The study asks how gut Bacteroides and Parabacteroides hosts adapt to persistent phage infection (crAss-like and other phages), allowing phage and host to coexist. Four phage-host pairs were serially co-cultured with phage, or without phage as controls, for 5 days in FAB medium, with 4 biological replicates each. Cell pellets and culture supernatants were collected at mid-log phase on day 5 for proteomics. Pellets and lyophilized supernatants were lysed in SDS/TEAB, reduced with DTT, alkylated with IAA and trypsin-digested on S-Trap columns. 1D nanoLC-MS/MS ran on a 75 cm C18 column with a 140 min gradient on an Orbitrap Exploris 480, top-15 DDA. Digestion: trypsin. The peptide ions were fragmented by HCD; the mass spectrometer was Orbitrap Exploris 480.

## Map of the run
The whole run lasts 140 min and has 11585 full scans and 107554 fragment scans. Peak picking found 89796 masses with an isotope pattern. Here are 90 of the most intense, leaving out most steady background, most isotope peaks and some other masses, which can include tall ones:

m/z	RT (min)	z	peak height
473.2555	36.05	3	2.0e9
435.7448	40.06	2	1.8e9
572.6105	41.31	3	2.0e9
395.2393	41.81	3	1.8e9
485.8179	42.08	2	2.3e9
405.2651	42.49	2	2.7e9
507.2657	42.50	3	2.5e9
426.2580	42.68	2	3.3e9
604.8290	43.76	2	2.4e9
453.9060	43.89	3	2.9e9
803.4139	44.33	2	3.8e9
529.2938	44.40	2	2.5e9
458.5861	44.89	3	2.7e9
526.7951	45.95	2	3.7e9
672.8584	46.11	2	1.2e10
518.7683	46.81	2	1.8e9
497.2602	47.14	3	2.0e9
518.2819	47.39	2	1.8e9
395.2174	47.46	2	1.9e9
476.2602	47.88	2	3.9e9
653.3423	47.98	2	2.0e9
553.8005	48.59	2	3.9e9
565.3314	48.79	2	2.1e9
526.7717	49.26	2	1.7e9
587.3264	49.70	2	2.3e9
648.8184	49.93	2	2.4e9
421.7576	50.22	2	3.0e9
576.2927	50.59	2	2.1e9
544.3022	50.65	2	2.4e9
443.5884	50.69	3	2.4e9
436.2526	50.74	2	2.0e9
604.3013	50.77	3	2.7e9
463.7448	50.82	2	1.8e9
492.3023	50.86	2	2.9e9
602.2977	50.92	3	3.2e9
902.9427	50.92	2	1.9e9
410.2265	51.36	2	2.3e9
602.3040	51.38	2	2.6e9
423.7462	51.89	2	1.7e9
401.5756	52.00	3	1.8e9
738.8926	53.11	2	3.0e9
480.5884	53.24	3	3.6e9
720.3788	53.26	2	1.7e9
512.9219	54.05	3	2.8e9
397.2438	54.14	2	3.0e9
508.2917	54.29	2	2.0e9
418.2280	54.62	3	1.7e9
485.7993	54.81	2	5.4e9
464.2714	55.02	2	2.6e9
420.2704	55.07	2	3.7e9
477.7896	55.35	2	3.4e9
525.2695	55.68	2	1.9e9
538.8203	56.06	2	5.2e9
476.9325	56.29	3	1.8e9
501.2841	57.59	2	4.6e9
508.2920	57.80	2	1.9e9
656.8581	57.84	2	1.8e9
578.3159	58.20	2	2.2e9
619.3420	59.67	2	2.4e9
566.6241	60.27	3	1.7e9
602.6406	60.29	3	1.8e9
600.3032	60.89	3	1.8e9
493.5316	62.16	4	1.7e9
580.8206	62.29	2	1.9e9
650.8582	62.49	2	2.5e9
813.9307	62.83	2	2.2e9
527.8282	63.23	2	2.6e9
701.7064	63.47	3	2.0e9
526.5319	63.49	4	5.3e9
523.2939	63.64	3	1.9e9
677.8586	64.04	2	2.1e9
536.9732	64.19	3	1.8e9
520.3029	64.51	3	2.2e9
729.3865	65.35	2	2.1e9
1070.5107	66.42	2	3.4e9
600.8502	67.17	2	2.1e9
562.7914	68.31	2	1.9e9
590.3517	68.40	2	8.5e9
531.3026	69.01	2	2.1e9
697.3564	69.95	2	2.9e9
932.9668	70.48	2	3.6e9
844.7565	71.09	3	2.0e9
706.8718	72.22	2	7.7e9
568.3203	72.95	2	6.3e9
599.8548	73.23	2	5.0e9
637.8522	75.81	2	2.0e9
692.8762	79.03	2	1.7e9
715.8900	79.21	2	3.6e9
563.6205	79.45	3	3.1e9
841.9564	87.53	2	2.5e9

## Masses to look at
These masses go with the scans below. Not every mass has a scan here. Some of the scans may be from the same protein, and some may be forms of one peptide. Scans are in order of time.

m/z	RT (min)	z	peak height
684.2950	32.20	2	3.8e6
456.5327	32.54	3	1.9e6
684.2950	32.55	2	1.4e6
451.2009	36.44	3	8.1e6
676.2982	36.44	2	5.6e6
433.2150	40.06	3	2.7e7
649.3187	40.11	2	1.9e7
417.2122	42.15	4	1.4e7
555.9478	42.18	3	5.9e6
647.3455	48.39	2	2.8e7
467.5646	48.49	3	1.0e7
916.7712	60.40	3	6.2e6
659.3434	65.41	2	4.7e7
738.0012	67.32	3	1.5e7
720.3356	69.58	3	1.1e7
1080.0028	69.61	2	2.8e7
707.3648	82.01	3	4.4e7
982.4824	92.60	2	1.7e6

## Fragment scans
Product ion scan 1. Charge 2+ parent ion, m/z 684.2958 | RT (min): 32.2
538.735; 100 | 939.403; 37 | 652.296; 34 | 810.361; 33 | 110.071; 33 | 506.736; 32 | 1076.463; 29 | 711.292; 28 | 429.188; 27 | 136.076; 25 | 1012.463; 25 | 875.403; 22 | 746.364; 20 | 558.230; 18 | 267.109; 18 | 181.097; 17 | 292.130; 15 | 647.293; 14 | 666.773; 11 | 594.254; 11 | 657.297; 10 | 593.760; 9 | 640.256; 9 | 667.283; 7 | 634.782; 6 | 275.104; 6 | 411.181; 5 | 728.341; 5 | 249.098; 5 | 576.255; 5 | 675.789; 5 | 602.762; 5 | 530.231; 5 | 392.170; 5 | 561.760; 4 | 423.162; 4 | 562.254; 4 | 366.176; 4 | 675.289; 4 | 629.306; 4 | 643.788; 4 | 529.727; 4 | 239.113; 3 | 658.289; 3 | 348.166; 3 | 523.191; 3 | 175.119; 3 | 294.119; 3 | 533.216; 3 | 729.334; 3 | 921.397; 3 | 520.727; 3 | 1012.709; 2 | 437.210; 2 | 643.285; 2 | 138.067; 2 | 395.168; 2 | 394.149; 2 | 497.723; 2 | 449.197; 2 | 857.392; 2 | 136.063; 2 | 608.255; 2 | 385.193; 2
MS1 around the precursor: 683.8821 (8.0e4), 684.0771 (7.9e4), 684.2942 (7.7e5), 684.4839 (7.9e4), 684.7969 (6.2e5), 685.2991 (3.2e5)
Best candidate: YQHEVATM[Oxidation]GC[Carbamidomethyl]R (0.99)
Protein: Anaerobic ribonucleoside-triphosphate reductase (nrdD, A0A6N2UQF2, Bacteroides intestinalis)
Explained peaks: 175.119 y1, 392.170 y3, 640.256 y5, 711.292 y6, 810.361 y7, 939.403 y8, 1076.463 y9, 538.735 y9++, 602.762 y10++, 292.130 b2, 429.188 b3, 558.230 b4, 657.297 b5, 728.341 b6, 576.255 y5-CH4SO, 647.293 y6-CH4SO, 746.364 y7-CH4SO, 875.403 y8-CH4SO, 921.397 y8-H2O, 1012.463 y9-CH4SO, 506.736 y9-CH4SO++, 529.727 y9-H2O++, 593.760 y10-H2O++, 594.254 y10-NH3++, 275.104 b2-NH3, 411.181 b3-H2O, 629.306 a5, 652.296 p-CH4SO++, 675.289 p-H2O++, 675.789 p-NH3++, 239.113 int. HE-CO, 249.098 int. HE-H2O, 267.109 int. HE, 348.166 int. HEV-H2O, 366.176 int. HEV, 395.168 int. QHE, 110.071 Imm-H, 136.076 Imm-Y, 530.231 y9-H2O++ isotope

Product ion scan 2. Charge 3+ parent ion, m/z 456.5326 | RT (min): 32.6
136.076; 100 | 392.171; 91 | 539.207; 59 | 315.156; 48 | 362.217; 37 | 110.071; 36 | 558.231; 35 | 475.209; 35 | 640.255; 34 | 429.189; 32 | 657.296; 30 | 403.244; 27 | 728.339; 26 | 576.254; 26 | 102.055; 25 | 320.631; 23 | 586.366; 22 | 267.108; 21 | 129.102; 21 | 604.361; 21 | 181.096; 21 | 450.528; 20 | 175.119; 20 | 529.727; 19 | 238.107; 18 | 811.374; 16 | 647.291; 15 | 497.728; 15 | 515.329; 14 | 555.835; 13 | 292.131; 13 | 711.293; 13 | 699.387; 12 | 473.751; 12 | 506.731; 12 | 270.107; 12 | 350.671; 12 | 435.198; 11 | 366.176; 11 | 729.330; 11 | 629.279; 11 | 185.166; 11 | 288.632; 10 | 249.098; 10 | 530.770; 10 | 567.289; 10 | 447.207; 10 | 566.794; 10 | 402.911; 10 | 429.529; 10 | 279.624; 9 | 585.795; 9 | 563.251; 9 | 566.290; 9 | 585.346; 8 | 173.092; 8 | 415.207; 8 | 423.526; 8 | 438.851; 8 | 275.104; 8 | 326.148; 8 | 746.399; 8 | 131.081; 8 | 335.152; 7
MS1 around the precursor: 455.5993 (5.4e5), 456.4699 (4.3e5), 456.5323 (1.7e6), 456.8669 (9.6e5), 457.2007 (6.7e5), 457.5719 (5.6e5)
Same neutral mass as scan 1, at another charge and at about the same time. Recurring here: that scan's b3, b4, b5, b6, y1, y3, y5 and y6.
Best candidate: YQHEVATM[Oxidation]GC[Carbamidomethyl]R (0.99)
Protein: Anaerobic ribonucleoside-triphosphate reductase (nrdD, A0A6N2UQF2, Bacteroides intestinalis)
Explained peaks: 175.119 y1, 335.152 y2, 392.171 y3, 539.207 y4, 270.107 y4++, 640.255 y5, 320.631 y5++, 711.293 y6, 292.131 b2, 429.189 b3, 558.231 b4, 657.296 b5, 728.339 b6, 475.209 y4-CH4SO, 238.107 y4-CH4SO++, 576.254 y5-CH4SO, 288.632 y5-CH4SO++, 647.291 y6-CH4SO, 529.727 y9-H2O++, 275.104 b2-NH3, 811.374 b7-H2O, 435.198 p-CH4SO+++, 450.528 p-H2O+++, 173.092 int. AT, 249.098 int. HE-H2O, 267.108 int. HE, 366.176 int. HEV, 102.055 Imm-E, 110.071 Imm-H, 136.076 Imm-Y

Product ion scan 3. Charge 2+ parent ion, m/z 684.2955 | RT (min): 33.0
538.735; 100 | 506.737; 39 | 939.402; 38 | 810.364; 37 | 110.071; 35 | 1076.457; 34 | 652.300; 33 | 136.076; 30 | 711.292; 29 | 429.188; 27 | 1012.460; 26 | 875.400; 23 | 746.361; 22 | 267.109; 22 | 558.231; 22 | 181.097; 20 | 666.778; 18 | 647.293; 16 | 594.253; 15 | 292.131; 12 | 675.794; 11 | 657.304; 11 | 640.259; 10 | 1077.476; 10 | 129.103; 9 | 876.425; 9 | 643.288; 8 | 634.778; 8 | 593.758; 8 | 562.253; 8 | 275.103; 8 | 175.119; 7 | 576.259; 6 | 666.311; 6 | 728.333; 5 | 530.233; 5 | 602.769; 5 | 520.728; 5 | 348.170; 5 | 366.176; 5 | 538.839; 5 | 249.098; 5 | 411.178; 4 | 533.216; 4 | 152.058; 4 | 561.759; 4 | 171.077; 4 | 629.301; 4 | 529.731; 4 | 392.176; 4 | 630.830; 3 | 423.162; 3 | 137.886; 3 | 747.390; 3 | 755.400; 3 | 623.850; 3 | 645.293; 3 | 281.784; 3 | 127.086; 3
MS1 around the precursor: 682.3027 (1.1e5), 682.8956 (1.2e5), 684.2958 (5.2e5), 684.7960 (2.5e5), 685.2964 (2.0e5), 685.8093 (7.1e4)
Same neutral mass as scan 2, at another charge and at about the same time. The peaks in common include that scan's b3, b4, b5, b6, y1, y3, y5 and y6.
Best candidate: YQHEVATM[Oxidation]GC[Carbamidomethyl]R (0.99)
Protein: Anaerobic ribonucleoside-triphosphate reductase (nrdD, A0A6N2UQF2, Bacteroides intestinalis)
Explained peaks: 175.119 y1, 392.176 y3, 640.259 y5, 711.292 y6, 810.364 y7, 939.402 y8, 1076.457 y9, 538.735 y9++, 602.769 y10++, 292.131 b2, 429.188 b3, 558.231 b4, 657.304 b5, 728.333 b6, 576.259 y5-CH4SO, 647.293 y6-CH4SO, 746.361 y7-CH4SO, 875.400 y8-CH4SO, 1012.460 y9-CH4SO, 506.737 y9-CH4SO++, 529.731 y9-H2O++, 593.758 y10-H2O++, 594.253 y10-NH3++, 275.103 b2-NH3, 411.178 b3-H2O, 530.233 a4, 629.301 a5, 652.300 p-CH4SO++, 675.794 p-NH3++, 249.098 int. HE-H2O, 267.109 int. HE, 366.176 int. HEV, 110.071 Imm-H, 136.076 Imm-Y

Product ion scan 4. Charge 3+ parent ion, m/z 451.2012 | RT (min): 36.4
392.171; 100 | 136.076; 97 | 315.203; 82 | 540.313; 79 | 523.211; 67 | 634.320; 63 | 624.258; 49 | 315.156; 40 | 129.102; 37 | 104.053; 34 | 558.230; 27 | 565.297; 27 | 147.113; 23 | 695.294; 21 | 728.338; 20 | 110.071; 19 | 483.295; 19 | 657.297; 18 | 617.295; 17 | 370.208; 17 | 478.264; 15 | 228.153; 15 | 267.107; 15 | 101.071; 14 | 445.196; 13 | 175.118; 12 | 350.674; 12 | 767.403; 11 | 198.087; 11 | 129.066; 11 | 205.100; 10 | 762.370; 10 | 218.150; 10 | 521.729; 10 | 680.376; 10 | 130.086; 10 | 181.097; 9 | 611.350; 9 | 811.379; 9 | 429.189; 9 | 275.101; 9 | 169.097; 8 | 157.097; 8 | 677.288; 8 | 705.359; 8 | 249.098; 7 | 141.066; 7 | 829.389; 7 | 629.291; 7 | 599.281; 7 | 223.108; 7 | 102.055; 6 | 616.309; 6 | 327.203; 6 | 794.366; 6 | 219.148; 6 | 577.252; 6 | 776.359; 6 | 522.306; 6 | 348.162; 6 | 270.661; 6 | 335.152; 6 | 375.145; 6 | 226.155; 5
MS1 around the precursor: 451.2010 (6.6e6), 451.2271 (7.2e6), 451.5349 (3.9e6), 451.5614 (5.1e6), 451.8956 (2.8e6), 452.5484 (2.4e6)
Compared with scan 2, the neutral mass is about 15.99 Da lighter. Shared peaks include that scan's b3, b4, b5, b6, y1, y2 and y3. Shifted by that mass: scan 2's y4 to 523.211, y5 to 624.258, y6 to 695.294.
Best candidate: YQHEVATMGC[Carbamidomethyl]R (0.99)
Protein: Anaerobic ribonucleoside-triphosphate reductase (nrdD, A0A6N2UQF2, Bacteroides intestinalis)
Explained peaks: 175.118 y1, 335.152 y2, 392.171 y3, 523.211 y4, 624.258 y5, 695.294 y6, 794.366 y7, 429.189 b3, 558.230 b4, 657.297 b5, 728.338 b6, 829.389 b7, 375.145 y3-NH3, 677.288 y6-H2O, 776.359 y7-H2O, 521.729 y9-H2O++, 275.101 b2-NH3, 811.379 b7-H2O, 445.196 p-H2O+++, 249.098 int. HE-H2O, 267.107 int. HE, 101.071 Imm-Q, 102.055 Imm-E, 104.053 Imm-M, 110.071 Imm-H, 136.076 Imm-Y

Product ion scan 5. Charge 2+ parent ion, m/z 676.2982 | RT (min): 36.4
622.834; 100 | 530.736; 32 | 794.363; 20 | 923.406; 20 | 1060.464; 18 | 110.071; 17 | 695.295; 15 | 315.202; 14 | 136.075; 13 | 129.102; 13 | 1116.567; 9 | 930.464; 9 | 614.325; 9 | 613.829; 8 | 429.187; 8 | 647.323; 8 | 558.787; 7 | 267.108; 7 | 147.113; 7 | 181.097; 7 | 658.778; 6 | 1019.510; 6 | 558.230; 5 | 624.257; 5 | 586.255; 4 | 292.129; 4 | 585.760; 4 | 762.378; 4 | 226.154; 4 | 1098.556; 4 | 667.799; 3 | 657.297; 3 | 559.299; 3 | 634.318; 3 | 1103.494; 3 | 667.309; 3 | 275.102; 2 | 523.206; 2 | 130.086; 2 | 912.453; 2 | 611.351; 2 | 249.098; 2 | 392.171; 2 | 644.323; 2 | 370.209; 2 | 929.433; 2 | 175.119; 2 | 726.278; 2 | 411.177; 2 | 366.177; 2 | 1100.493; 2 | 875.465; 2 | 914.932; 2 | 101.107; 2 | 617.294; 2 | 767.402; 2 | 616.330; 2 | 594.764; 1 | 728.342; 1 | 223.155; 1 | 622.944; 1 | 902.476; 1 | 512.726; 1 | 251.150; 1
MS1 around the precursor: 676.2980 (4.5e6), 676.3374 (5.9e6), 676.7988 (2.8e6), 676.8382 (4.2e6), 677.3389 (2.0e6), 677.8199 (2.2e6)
Same neutral mass as scan 4, in a different charge state and at about the same time. Shared peaks include that scan's b5, b6, y1, y3, y4, y5, y6 and y7.
Best candidate: YQHEVATMGC[Carbamidomethyl]R (0.99)
Protein: Anaerobic ribonucleoside-triphosphate reductase (nrdD, A0A6N2UQF2, Bacteroides intestinalis)
Explained peaks: 175.119 y1, 392.171 y3, 523.206 y4, 624.257 y5, 695.295 y6, 794.363 y7, 923.406 y8, 1060.464 y9, 530.736 y9++, 594.764 y10++, 292.129 b2, 429.187 b3, 558.230 b4, 657.297 b5, 728.342 b6, 585.760 y10-H2O++, 586.255 y10-NH3++, 275.102 b2-NH3, 411.177 b3-H2O, 249.098 int. HE-H2O, 267.108 int. HE, 366.177 int. HEV, 110.071 Imm-H, 136.075 Imm-Y

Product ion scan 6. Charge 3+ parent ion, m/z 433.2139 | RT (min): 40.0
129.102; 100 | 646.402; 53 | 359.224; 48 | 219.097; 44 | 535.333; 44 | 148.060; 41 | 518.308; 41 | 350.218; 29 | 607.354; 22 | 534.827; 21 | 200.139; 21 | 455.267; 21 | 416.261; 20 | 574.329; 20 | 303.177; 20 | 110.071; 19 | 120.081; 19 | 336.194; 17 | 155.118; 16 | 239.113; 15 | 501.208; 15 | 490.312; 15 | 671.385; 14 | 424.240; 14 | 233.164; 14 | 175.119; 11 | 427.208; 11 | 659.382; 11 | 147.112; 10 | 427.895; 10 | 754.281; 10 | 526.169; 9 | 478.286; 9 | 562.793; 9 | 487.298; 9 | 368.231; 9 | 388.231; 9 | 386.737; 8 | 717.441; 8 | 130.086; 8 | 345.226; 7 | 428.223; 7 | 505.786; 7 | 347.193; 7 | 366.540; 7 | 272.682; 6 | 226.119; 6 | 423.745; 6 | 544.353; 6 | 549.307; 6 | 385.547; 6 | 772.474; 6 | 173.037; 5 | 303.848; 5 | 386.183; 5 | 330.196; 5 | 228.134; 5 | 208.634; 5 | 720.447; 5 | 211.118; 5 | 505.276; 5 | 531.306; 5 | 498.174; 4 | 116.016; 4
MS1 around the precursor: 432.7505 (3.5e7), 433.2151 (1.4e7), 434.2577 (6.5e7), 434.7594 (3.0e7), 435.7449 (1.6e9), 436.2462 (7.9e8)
Best candidate: C[Pyro-carbamidomethyl]GSTHIDKLQR (0.75)
Protein: Anaerobic ribonucleoside-triphosphate reductase (nrdD, A0A6N2UQF2, Bacteroides intestinalis), if the peptide is right
Explained peaks: 175.119 y1, 303.177 y2, 416.261 y3, 208.634 y3++, 544.353 y4, 272.682 y4++, 659.382 y5, 330.196 y5++, 772.474 y6, 386.737 y6++, 455.267 y7++, 505.786 y8++, 549.307 y9++, 366.540 y9+++, 385.547 y10+++, 526.169 b5, 754.281 b7, 116.016 a1, 173.037 a2, 498.174 a5, 427.208 p-H2O+++, 110.071 Imm-H

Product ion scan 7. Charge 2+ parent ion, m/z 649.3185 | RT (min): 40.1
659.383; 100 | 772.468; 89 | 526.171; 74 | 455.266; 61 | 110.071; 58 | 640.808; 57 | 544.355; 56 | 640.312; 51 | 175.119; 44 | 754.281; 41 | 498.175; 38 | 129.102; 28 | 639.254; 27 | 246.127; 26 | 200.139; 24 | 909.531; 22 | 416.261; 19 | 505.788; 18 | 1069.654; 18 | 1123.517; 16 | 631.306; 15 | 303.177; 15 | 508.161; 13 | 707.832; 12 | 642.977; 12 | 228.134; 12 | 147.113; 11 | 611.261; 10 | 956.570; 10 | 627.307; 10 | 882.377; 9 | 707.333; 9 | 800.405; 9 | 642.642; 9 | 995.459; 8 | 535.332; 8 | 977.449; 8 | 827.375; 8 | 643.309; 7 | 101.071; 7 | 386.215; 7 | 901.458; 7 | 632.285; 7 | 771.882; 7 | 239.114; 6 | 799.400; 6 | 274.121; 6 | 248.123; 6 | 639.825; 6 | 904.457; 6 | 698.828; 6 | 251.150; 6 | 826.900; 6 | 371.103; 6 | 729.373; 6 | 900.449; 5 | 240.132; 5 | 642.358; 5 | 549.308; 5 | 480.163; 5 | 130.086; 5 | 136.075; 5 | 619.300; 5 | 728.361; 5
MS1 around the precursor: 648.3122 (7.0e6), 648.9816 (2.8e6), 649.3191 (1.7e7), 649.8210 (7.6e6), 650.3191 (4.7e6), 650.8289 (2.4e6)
Best candidate: C[Pyro-carbamidomethyl]GSTHIDKLQR (0.75)
Protein: Anaerobic ribonucleoside-triphosphate reductase (nrdD, A0A6N2UQF2, Bacteroides intestinalis), if the peptide is right
Explained peaks: 175.119 y1, 303.177 y2, 416.261 y3, 544.355 y4, 659.383 y5, 772.468 y6, 909.531 y7, 455.266 y7++, 505.788 y8++, 549.308 y9++, 526.171 b5, 639.254 b6, 754.281 b7, 882.377 b8, 995.459 b9, 1123.517 b10, 642.358 y5-NH3, 371.103 b4-H2O, 508.161 b5-H2O, 977.449 b9-H2O, 498.175 a5, 611.261 a6, 640.312 p-H2O++, 640.808 p-NH3++, 239.114 int. TH, 251.150 int. HI, 101.071 Imm-Q, 110.071 Imm-H

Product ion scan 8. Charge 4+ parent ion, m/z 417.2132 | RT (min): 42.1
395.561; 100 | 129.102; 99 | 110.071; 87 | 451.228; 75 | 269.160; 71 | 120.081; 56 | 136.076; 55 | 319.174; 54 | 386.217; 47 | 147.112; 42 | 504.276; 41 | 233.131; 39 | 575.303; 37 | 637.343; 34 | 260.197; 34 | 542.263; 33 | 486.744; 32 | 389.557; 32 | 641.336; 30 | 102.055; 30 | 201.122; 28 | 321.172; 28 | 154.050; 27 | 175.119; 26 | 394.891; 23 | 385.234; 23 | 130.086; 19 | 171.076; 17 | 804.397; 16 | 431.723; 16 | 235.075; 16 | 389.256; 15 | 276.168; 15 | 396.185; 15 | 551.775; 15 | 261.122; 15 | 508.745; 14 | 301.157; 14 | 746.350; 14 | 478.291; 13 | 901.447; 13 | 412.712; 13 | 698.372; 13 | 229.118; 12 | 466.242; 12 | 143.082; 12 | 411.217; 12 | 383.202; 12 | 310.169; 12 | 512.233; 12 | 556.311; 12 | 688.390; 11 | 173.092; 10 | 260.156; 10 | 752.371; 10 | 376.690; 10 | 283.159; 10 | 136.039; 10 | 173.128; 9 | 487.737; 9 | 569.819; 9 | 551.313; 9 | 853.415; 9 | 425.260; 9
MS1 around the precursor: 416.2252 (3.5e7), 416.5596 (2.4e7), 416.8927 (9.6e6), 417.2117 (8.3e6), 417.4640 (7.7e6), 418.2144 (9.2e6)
Best candidate: HKAEVEAPYHDLTR (0.99)
Protein: Anaerobic ribonucleoside-triphosphate reductase (nrdD, A0A6N2UQF2, Bacteroides intestinalis)
Explained peaks: 175.119 y1, 276.168 y2, 389.256 y3, 504.276 y4, 641.336 y5, 321.172 y5++, 804.397 y6, 901.447 y7, 451.228 y7++, 301.157 y7+++, 486.744 y8++, 466.242 b4, 283.159 b5++, 383.202 b7++, 431.723 b8++, 542.263 y9-H2O++, 412.712 p-H2O++++, 102.055 Imm-E, 110.071 Imm-H, 136.076 Imm-Y
Probably co-isolated: SM[Oxidation]YTDPDHLR [z=3] - 235.075 b2, 425.260 y3, 637.343 y5, 752.371 y6, 853.415 y7

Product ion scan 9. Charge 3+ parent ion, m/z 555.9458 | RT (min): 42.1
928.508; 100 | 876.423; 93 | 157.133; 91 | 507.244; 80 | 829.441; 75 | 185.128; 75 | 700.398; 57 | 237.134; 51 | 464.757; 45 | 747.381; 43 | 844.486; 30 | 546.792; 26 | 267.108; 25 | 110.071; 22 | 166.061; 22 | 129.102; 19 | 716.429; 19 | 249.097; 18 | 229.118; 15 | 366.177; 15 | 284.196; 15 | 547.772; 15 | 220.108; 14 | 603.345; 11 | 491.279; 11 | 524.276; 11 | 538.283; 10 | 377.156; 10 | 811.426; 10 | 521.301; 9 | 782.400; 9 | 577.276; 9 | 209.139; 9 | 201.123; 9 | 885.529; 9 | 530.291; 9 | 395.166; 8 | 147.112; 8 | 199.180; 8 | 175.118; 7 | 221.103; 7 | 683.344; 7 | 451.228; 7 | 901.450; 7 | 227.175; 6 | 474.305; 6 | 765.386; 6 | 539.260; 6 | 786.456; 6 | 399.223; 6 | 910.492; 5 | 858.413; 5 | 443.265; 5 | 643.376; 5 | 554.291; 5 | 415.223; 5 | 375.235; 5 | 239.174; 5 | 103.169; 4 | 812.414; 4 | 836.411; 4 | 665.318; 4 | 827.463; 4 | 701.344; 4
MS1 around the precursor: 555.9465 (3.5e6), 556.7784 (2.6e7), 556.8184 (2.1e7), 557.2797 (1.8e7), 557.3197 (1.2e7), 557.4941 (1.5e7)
Same neutral mass as scan 8, in a different charge state and at about the same time. The peaks in common include scan 8's y1, y7 and y7++.
Best candidate: HKAEVEAPYHDLTR (0.60)
Protein: Anaerobic ribonucleoside-triphosphate reductase (nrdD, A0A6N2UQF2, Bacteroides intestinalis), if the peptide is right
Explained peaks: 175.118 y1, 901.450 y7, 451.228 y7++, 665.318 y11++, 765.386 b7, 747.381 b7-H2O, 110.071 Imm-H
Probably co-isolated: EHQLEVISR [z=2] - 267.108 b2, 375.235 y3, 395.166 b3, 474.305 y4, 603.345 y5, 716.429 y6, 844.486 y7

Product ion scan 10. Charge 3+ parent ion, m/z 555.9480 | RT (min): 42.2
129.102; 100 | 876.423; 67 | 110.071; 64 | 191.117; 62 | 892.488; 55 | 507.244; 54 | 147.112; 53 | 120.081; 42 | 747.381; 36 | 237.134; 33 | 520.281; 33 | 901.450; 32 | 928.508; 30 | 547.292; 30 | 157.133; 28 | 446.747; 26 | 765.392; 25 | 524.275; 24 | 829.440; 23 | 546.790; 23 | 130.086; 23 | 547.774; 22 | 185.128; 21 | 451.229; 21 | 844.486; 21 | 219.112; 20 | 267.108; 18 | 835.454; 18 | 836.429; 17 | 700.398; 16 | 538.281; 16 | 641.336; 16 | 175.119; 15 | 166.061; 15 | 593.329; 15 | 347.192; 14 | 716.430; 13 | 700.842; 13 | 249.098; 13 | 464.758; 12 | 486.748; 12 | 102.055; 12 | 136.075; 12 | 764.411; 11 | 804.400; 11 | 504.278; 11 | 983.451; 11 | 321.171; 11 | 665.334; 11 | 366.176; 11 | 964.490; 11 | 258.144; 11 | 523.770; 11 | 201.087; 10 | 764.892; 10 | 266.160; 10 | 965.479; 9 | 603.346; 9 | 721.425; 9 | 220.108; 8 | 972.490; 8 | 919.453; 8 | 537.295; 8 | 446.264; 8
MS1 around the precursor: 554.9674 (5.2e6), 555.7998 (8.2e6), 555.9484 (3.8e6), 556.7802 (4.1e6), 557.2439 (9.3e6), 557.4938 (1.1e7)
Same neutral mass as scan 8, in a different charge state and at about the same time. Shared peaks include that scan's y1, y4, y5, y5++, y6, y7, y7++ and y8++.
Best candidate: HKAEVEAPYHDLTR (0.99)
Protein: Anaerobic ribonucleoside-triphosphate reductase (nrdD, A0A6N2UQF2, Bacteroides intestinalis)
Explained peaks: 175.119 y1, 504.278 y4, 641.336 y5, 321.171 y5++, 804.400 y6, 901.450 y7, 451.229 y7++, 972.490 y8, 486.748 y8++, 700.842 y12++, 764.892 y13++, 266.160 b2, 765.392 b7, 747.381 b7-H2O, 366.176 int. HDL, 102.055 Imm-E, 110.071 Imm-H, 136.075 Imm-Y

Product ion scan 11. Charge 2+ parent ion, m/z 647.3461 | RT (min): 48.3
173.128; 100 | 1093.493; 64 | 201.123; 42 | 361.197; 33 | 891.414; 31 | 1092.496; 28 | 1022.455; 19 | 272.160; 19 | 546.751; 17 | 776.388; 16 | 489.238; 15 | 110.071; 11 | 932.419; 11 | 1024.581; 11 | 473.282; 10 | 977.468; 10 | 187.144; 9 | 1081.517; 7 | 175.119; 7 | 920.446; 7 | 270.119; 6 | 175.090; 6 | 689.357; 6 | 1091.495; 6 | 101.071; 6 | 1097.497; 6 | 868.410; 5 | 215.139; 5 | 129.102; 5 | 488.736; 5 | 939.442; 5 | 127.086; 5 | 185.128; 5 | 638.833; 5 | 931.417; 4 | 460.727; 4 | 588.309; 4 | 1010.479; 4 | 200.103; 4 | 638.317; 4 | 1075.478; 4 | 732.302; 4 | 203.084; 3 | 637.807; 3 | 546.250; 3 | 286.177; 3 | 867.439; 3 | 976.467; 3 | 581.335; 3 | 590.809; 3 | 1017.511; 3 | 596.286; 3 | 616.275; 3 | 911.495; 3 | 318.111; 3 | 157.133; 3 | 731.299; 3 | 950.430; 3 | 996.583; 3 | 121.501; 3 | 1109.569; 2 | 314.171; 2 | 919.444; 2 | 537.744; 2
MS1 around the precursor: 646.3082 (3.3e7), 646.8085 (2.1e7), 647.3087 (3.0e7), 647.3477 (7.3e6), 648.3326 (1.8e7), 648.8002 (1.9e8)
Best candidate: LAELNDRVIHN (0.90)
Protein: Anaerobic ribonucleoside-triphosphate reductase (nrdD, A0A6N2UQF2, Bacteroides intestinalis)
Explained peaks: 270.119 y2, 867.439 y7, 1109.569 y9, 590.809 y10++, 185.128 b2, 314.171 b3, 911.495 b8, 1024.581 b9, 638.317 b6-H2O, 157.133 a2, 286.177 a3, 996.583 a9, 638.833 p-NH3++, 110.071 Imm-H
Probably co-isolated: TVAMDSTDGLQR [z=2] - 175.119 y1, 201.123 b2, 272.160 b3, 473.282 y4, 588.309 y5, 689.357 y6, 776.388 y7, 891.414 y8, 1022.455 y9, 1093.493 y10

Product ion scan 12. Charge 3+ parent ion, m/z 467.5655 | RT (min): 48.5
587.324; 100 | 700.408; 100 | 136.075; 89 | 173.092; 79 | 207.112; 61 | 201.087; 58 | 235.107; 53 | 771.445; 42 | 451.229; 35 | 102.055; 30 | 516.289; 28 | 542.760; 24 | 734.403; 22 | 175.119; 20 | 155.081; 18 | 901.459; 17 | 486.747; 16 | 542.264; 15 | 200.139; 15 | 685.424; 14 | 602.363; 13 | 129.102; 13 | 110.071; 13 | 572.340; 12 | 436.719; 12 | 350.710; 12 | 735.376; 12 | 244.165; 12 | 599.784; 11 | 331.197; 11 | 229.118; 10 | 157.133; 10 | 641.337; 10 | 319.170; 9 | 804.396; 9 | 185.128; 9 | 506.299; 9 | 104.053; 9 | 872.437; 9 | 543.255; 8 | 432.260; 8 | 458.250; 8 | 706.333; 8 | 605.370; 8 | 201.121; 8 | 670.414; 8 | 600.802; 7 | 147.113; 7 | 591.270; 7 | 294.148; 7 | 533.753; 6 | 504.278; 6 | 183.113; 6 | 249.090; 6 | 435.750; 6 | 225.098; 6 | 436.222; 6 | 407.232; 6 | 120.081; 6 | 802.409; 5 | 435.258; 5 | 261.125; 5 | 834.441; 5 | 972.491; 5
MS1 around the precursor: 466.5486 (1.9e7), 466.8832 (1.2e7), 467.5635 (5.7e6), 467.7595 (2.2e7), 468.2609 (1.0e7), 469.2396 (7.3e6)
Relative to scan 10, this peptide measures about 265.15 Da lighter. Shared peaks include scan 10's y1, y4, y5, y6, y7, y7++, y8 and y8++.
Best candidate: AEVEAPYHDLTR (0.99)
Protein: Anaerobic ribonucleoside-triphosphate reductase (nrdD, A0A6N2UQF2, Bacteroides intestinalis)
Explained peaks: 175.119 y1, 504.278 y4, 641.337 y5, 804.396 y6, 901.459 y7, 451.229 y7++, 972.491 y8, 486.747 y8++, 600.802 y10++, 201.087 b2, 542.264 y9-H2O++, 542.760 y9-NH3++, 173.092 a2, 102.055 Imm-E, 110.071 Imm-H, 136.075 Imm-Y
Probably co-isolated: YAIANNLR [z=2] - 235.107 b2, 516.289 y4, 587.324 y5, 700.408 y6, 771.445 y7

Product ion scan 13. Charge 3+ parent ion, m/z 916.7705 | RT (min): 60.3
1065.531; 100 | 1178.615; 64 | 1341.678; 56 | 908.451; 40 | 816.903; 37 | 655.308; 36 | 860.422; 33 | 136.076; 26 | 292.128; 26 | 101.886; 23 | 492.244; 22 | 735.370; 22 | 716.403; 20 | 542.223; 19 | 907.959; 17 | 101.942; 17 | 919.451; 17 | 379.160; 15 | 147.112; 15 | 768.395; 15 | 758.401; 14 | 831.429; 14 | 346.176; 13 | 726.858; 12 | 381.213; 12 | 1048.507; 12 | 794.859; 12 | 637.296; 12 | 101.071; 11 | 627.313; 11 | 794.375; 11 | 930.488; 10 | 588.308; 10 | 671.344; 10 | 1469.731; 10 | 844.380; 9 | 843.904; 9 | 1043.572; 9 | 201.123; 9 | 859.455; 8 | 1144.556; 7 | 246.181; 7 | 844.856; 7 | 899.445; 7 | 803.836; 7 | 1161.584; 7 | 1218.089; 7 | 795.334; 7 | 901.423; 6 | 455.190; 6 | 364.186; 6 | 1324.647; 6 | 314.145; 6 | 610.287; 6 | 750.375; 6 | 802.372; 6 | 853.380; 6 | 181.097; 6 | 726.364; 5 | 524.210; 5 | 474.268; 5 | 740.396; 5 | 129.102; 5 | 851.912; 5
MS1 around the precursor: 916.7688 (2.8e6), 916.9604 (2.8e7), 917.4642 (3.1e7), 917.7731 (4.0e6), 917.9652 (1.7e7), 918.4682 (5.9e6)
Best candidate: ANQFSEQYHHNYSVLATPAEGLSGK (0.90)
Protein: Anaerobic ribonucleoside-triphosphate reductase (nrdD, A0A6N2UQF2, Bacteroides intestinalis)
Explained peaks: 147.112 y1, 758.401 y8, 859.455 y9, 930.488 y10, 1043.572 y11, 1144.556 y21++, 1218.089 y22++, 314.145 b3, 803.836 b13++, 853.380 b14++, 129.102 y1-H2O, 740.396 y8-H2O, 844.856 b14-NH3++, 101.071 Imm-Q, 136.076 Imm-Y
Probably co-isolated: ISYQYIFSDKNNNVK [z=2] - 201.123 b2, 246.181 y2, 364.186 b3, 474.268 y4, 492.244 b4, 588.308 y5, 655.308 b5, 716.403 y6, 768.395 b6, 831.429 y7, 1065.531 y9, 1178.615 y10, 1341.678 y11, 1469.731 y12

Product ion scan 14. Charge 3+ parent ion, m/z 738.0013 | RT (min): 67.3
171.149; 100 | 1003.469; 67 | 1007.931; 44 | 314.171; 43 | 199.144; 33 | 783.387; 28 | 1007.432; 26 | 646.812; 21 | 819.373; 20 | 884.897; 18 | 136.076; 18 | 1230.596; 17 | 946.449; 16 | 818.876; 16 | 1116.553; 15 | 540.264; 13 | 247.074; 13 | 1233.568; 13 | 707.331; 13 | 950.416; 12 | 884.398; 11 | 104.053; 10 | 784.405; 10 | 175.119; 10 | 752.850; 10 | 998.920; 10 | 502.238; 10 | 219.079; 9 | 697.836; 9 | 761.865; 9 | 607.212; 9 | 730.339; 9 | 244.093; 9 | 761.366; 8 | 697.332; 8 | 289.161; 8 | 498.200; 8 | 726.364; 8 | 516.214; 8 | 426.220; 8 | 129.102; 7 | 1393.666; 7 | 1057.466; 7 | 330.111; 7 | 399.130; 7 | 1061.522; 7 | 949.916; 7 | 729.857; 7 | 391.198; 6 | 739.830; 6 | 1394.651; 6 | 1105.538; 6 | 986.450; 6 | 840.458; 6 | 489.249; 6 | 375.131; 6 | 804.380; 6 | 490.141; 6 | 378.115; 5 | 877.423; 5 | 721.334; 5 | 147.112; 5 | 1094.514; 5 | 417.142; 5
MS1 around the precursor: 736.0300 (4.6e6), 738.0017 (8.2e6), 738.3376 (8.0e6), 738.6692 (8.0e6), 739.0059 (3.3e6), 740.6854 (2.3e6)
Best candidate: VVDMMDQYNIGYGSVNHNR (0.99)
Protein: Anaerobic ribonucleoside-triphosphate reductase (nrdD, A0A6N2UQF2, Bacteroides intestinalis)
Explained peaks: 175.119 y1, 289.161 y2, 426.220 y3, 540.264 y4, 726.364 y6, 783.387 y7, 946.449 y8, 1003.469 y9, 502.238 y9++, 1116.553 y10, 1230.596 y11, 1393.666 y12, 697.332 y12++, 761.366 y13++, 818.876 y14++, 884.398 y15++, 949.916 y16++, 1007.432 y17++, 199.144 b2, 314.171 b3, 986.450 y9-NH3, 752.850 y13-NH3++, 998.920 y17-NH3++, 171.149 a2, 219.079 int. DM-CO, 244.093 int. DQ, 247.074 int. DM, 375.131 int. MDQ, 378.115 int. DMM, 391.198 int. YNI, 104.053 Imm-M, 136.076 Imm-Y, 697.836 y12++ isotope, 761.865 y13++ isotope, 819.373 y14++ isotope, 884.897 y15++ isotope, 950.416 y16++ isotope, 1007.931 y17++ isotope

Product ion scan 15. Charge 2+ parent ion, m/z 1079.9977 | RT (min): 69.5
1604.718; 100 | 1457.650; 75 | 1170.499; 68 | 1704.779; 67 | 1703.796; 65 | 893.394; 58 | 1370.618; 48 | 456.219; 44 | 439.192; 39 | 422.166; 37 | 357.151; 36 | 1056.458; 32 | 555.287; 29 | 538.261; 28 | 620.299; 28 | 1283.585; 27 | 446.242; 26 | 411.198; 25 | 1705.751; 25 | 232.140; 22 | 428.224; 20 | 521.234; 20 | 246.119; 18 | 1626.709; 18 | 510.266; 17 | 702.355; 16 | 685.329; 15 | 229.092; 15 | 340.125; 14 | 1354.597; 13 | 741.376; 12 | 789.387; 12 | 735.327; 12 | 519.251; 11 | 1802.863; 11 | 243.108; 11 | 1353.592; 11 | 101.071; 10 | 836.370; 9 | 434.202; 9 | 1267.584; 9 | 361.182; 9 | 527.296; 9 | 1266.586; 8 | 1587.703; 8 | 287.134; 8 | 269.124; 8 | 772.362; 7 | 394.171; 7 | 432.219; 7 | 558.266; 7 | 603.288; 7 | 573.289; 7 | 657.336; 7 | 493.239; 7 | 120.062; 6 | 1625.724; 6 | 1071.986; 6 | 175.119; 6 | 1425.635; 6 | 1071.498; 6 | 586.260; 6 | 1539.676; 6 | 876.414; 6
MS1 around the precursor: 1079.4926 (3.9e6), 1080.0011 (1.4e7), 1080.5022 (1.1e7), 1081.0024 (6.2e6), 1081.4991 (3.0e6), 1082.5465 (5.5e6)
Best candidate: GGNQVVFSSINYGTDTSAEGR (0.99)
Protein: Anaerobic ribonucleoside-triphosphate reductase (nrdD, A0A6N2UQF2, Bacteroides intestinalis)
Explained peaks: 175.119 y1, 232.140 y2, 361.182 y3, 432.219 y4, 519.251 y5, 620.299 y6, 735.327 y7, 836.370 y8, 893.394 y9, 1056.458 y10, 1170.499 y11, 1283.585 y12, 1370.618 y13, 1457.650 y14, 1604.718 y15, 1703.796 y16, 1802.863 y17, 229.092 b3, 357.151 b4, 456.219 b5, 555.287 b6, 702.355 b7, 789.387 b8, 876.414 b9, 1353.592 y13-NH3, 1587.703 y15-NH3, 340.125 b4-NH3, 439.192 b5-NH3, 538.261 b6-NH3, 685.329 b7-NH3, 772.362 b8-NH3, 428.224 a5, 527.296 a6, 1071.498 p-NH3++, 243.108 int. NQ, 101.071 Imm-Q, 1354.597 y13-NH3 isotope

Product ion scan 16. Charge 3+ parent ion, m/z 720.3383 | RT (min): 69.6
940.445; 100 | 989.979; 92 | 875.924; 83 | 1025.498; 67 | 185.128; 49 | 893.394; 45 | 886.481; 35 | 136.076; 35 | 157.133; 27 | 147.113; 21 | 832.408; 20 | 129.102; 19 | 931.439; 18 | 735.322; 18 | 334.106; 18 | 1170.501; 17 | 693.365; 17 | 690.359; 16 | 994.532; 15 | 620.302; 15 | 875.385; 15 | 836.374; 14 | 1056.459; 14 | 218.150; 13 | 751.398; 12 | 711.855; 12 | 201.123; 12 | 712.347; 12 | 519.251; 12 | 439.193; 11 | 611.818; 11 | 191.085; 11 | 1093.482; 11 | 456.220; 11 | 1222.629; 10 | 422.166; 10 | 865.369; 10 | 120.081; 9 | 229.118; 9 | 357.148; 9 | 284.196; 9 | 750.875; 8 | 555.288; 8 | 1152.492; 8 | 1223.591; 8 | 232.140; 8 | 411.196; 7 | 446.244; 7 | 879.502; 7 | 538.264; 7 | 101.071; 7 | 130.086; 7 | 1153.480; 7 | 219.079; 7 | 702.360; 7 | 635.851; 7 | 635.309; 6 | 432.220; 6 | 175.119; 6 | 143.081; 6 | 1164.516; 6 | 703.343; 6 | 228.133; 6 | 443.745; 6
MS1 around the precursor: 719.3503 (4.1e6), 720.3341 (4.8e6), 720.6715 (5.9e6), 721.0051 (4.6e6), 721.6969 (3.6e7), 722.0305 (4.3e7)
Same neutral mass as scan 15, at another charge and at about the same time. Shared peaks include scan 15's y4, y5, y6, y7, y8, y9, y10 and y11.
Best candidate: GGNQVVFSSINYGTDTSAEGR (0.99)
Protein: Anaerobic ribonucleoside-triphosphate reductase (nrdD, A0A6N2UQF2, Bacteroides intestinalis)
Explained peaks: 175.119 y1, 232.140 y2, 432.220 y4, 519.251 y5, 620.302 y6, 735.322 y7, 836.374 y8, 893.394 y9, 1056.459 y10, 1170.501 y11, 357.148 b4, 456.220 b5, 555.288 b6, 702.360 b7, 875.385 y9-H2O, 1152.492 y11-H2O, 1153.480 y11-NH3, 439.193 b5-NH3, 538.264 b6-NH3, 101.071 Imm-Q, 120.081 Imm-F, 136.076 Imm-Y

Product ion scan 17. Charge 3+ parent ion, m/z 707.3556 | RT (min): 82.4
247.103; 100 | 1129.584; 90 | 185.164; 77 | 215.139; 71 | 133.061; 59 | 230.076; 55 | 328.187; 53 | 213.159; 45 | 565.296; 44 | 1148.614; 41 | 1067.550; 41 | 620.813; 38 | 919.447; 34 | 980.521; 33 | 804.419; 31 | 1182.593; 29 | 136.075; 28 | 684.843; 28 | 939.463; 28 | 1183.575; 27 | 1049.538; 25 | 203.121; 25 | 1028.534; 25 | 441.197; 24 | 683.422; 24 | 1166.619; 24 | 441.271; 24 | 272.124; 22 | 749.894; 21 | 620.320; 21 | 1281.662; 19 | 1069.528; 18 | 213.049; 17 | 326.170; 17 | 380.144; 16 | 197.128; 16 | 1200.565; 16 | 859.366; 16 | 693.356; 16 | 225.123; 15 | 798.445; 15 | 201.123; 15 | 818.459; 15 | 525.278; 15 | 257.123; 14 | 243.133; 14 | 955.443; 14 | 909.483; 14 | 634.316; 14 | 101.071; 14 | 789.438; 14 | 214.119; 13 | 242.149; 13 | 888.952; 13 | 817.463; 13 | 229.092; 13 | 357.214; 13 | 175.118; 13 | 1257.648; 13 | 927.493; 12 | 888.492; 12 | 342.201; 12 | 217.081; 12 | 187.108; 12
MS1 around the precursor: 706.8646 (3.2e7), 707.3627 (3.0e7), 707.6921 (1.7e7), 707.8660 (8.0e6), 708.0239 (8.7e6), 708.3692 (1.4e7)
Best candidate: ELTDYLQQPLDGLSDEKR (0.99)
Protein: Anaerobic ribonucleoside-triphosphate reductase (nrdD, A0A6N2UQF2, Bacteroides intestinalis)
Explained peaks: 175.118 y1, 634.316 y5, 804.419 y7, 919.447 y8, 1129.584 y10, 565.296 y10++, 1257.648 y11, 693.356 y12++, 749.894 y13++, 888.952 y15++, 939.463 y16++, 243.133 b2, 620.320 y11-H2O++, 620.813 y11-NH3++, 684.843 y12-NH3++, 225.123 b2-H2O, 326.170 b3-H2O, 441.197 b4-H2O, 215.139 a2, 380.144 int. TDY, 101.071 Imm-Q, 136.075 Imm-Y
Probably co-isolated: VLDLIAHM[Oxidation]ASVNN [z=2] - 133.061 y1, 213.159 b2, 247.103 y2, 328.187 b3, 441.271 b4, 859.366 y8, 909.483 b8, 980.521 b9, 1067.550 b10, 1166.619 b11, 1200.565 y11

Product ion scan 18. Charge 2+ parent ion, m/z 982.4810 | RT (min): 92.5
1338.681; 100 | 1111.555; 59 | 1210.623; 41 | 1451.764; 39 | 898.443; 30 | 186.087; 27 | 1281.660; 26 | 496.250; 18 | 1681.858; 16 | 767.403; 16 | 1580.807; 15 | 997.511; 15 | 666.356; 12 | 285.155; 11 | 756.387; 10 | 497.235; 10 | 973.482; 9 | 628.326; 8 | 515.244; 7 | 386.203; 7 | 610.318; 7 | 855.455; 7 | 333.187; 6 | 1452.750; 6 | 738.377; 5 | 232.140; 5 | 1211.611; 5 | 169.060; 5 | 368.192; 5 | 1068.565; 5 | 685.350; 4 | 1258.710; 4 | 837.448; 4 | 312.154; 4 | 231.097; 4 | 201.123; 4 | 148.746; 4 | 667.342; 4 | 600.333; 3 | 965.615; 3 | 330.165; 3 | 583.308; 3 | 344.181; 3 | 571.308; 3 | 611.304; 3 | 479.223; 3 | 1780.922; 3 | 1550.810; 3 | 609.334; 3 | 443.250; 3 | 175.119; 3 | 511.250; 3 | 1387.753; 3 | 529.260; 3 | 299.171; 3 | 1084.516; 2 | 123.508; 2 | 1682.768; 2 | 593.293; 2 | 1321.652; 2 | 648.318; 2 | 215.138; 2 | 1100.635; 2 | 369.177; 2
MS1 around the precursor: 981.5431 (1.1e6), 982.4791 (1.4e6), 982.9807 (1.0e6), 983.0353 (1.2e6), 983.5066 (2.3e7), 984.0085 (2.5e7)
Best candidate: ELTDYLQQPLDGLSDEK (0.60); else PM[Oxidation]RANQYSLGGYYTGIR selected as M+1 (0.05)
Different peptides fit this precursor.
Protein: Anaerobic ribonucleoside-triphosphate reductase (nrdD, A0A6N2UQF2, Bacteroides intestinalis), if the peptide is right
Explained peaks for the first candidate: 648.318 y6, 973.482 y9, 344.181 b3, 1084.516 y10-NH3, 1211.611 y11-H2O, 215.138 a2

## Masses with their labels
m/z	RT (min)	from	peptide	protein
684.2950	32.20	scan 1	YQHEVATM[Oxidation]GC[Carbamidomethyl]R	nrdD
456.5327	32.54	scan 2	YQHEVATM[Oxidation]GC[Carbamidomethyl]R	nrdD
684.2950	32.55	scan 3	YQHEVATM[Oxidation]GC[Carbamidomethyl]R	nrdD
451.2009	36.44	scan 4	YQHEVATMGC[Carbamidomethyl]R	nrdD
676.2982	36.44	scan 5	YQHEVATMGC[Carbamidomethyl]R	nrdD
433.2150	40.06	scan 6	C[Pyro-carbamidomethyl]GSTHIDKLQR (uncertain)	nrdD, if the peptide is right
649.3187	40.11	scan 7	C[Pyro-carbamidomethyl]GSTHIDKLQR (uncertain)	nrdD, if the peptide is right
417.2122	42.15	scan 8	HKAEVEAPYHDLTR	nrdD
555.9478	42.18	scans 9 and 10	HKAEVEAPYHDLTR	nrdD
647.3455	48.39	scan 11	LAELNDRVIHN	nrdD
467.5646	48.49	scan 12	AEVEAPYHDLTR	nrdD
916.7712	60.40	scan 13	ANQFSEQYHHNYSVLATPAEGLSGK	nrdD
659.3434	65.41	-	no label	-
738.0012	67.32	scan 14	VVDMMDQYNIGYGSVNHNR	nrdD
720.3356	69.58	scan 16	GGNQVVFSSINYGTDTSAEGR	nrdD
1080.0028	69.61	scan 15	GGNQVVFSSINYGTDTSAEGR	nrdD
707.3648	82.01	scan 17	ELTDYLQQPLDGLSDEKR	nrdD
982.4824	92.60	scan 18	ELTDYLQQPLDGLSDEK (uncertain)	nrdD, if the peptide is right

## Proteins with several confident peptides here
- Scans 1, 2, 3, 4, 5, 8, 10, 11, 12, 13, 14, 15, 16 and 17: 8 peptides of Anaerobic ribonucleoside-triphosphate reductase (nrdD, A0A6N2UQF2, Bacteroides intestinalis). These scans cover residues 258-275, 306-326, 407-417, 562-586, 623-636, 659-677 and 725-735 of its 735 residues. Scans 6, 7, 9 and 18 may belong here too.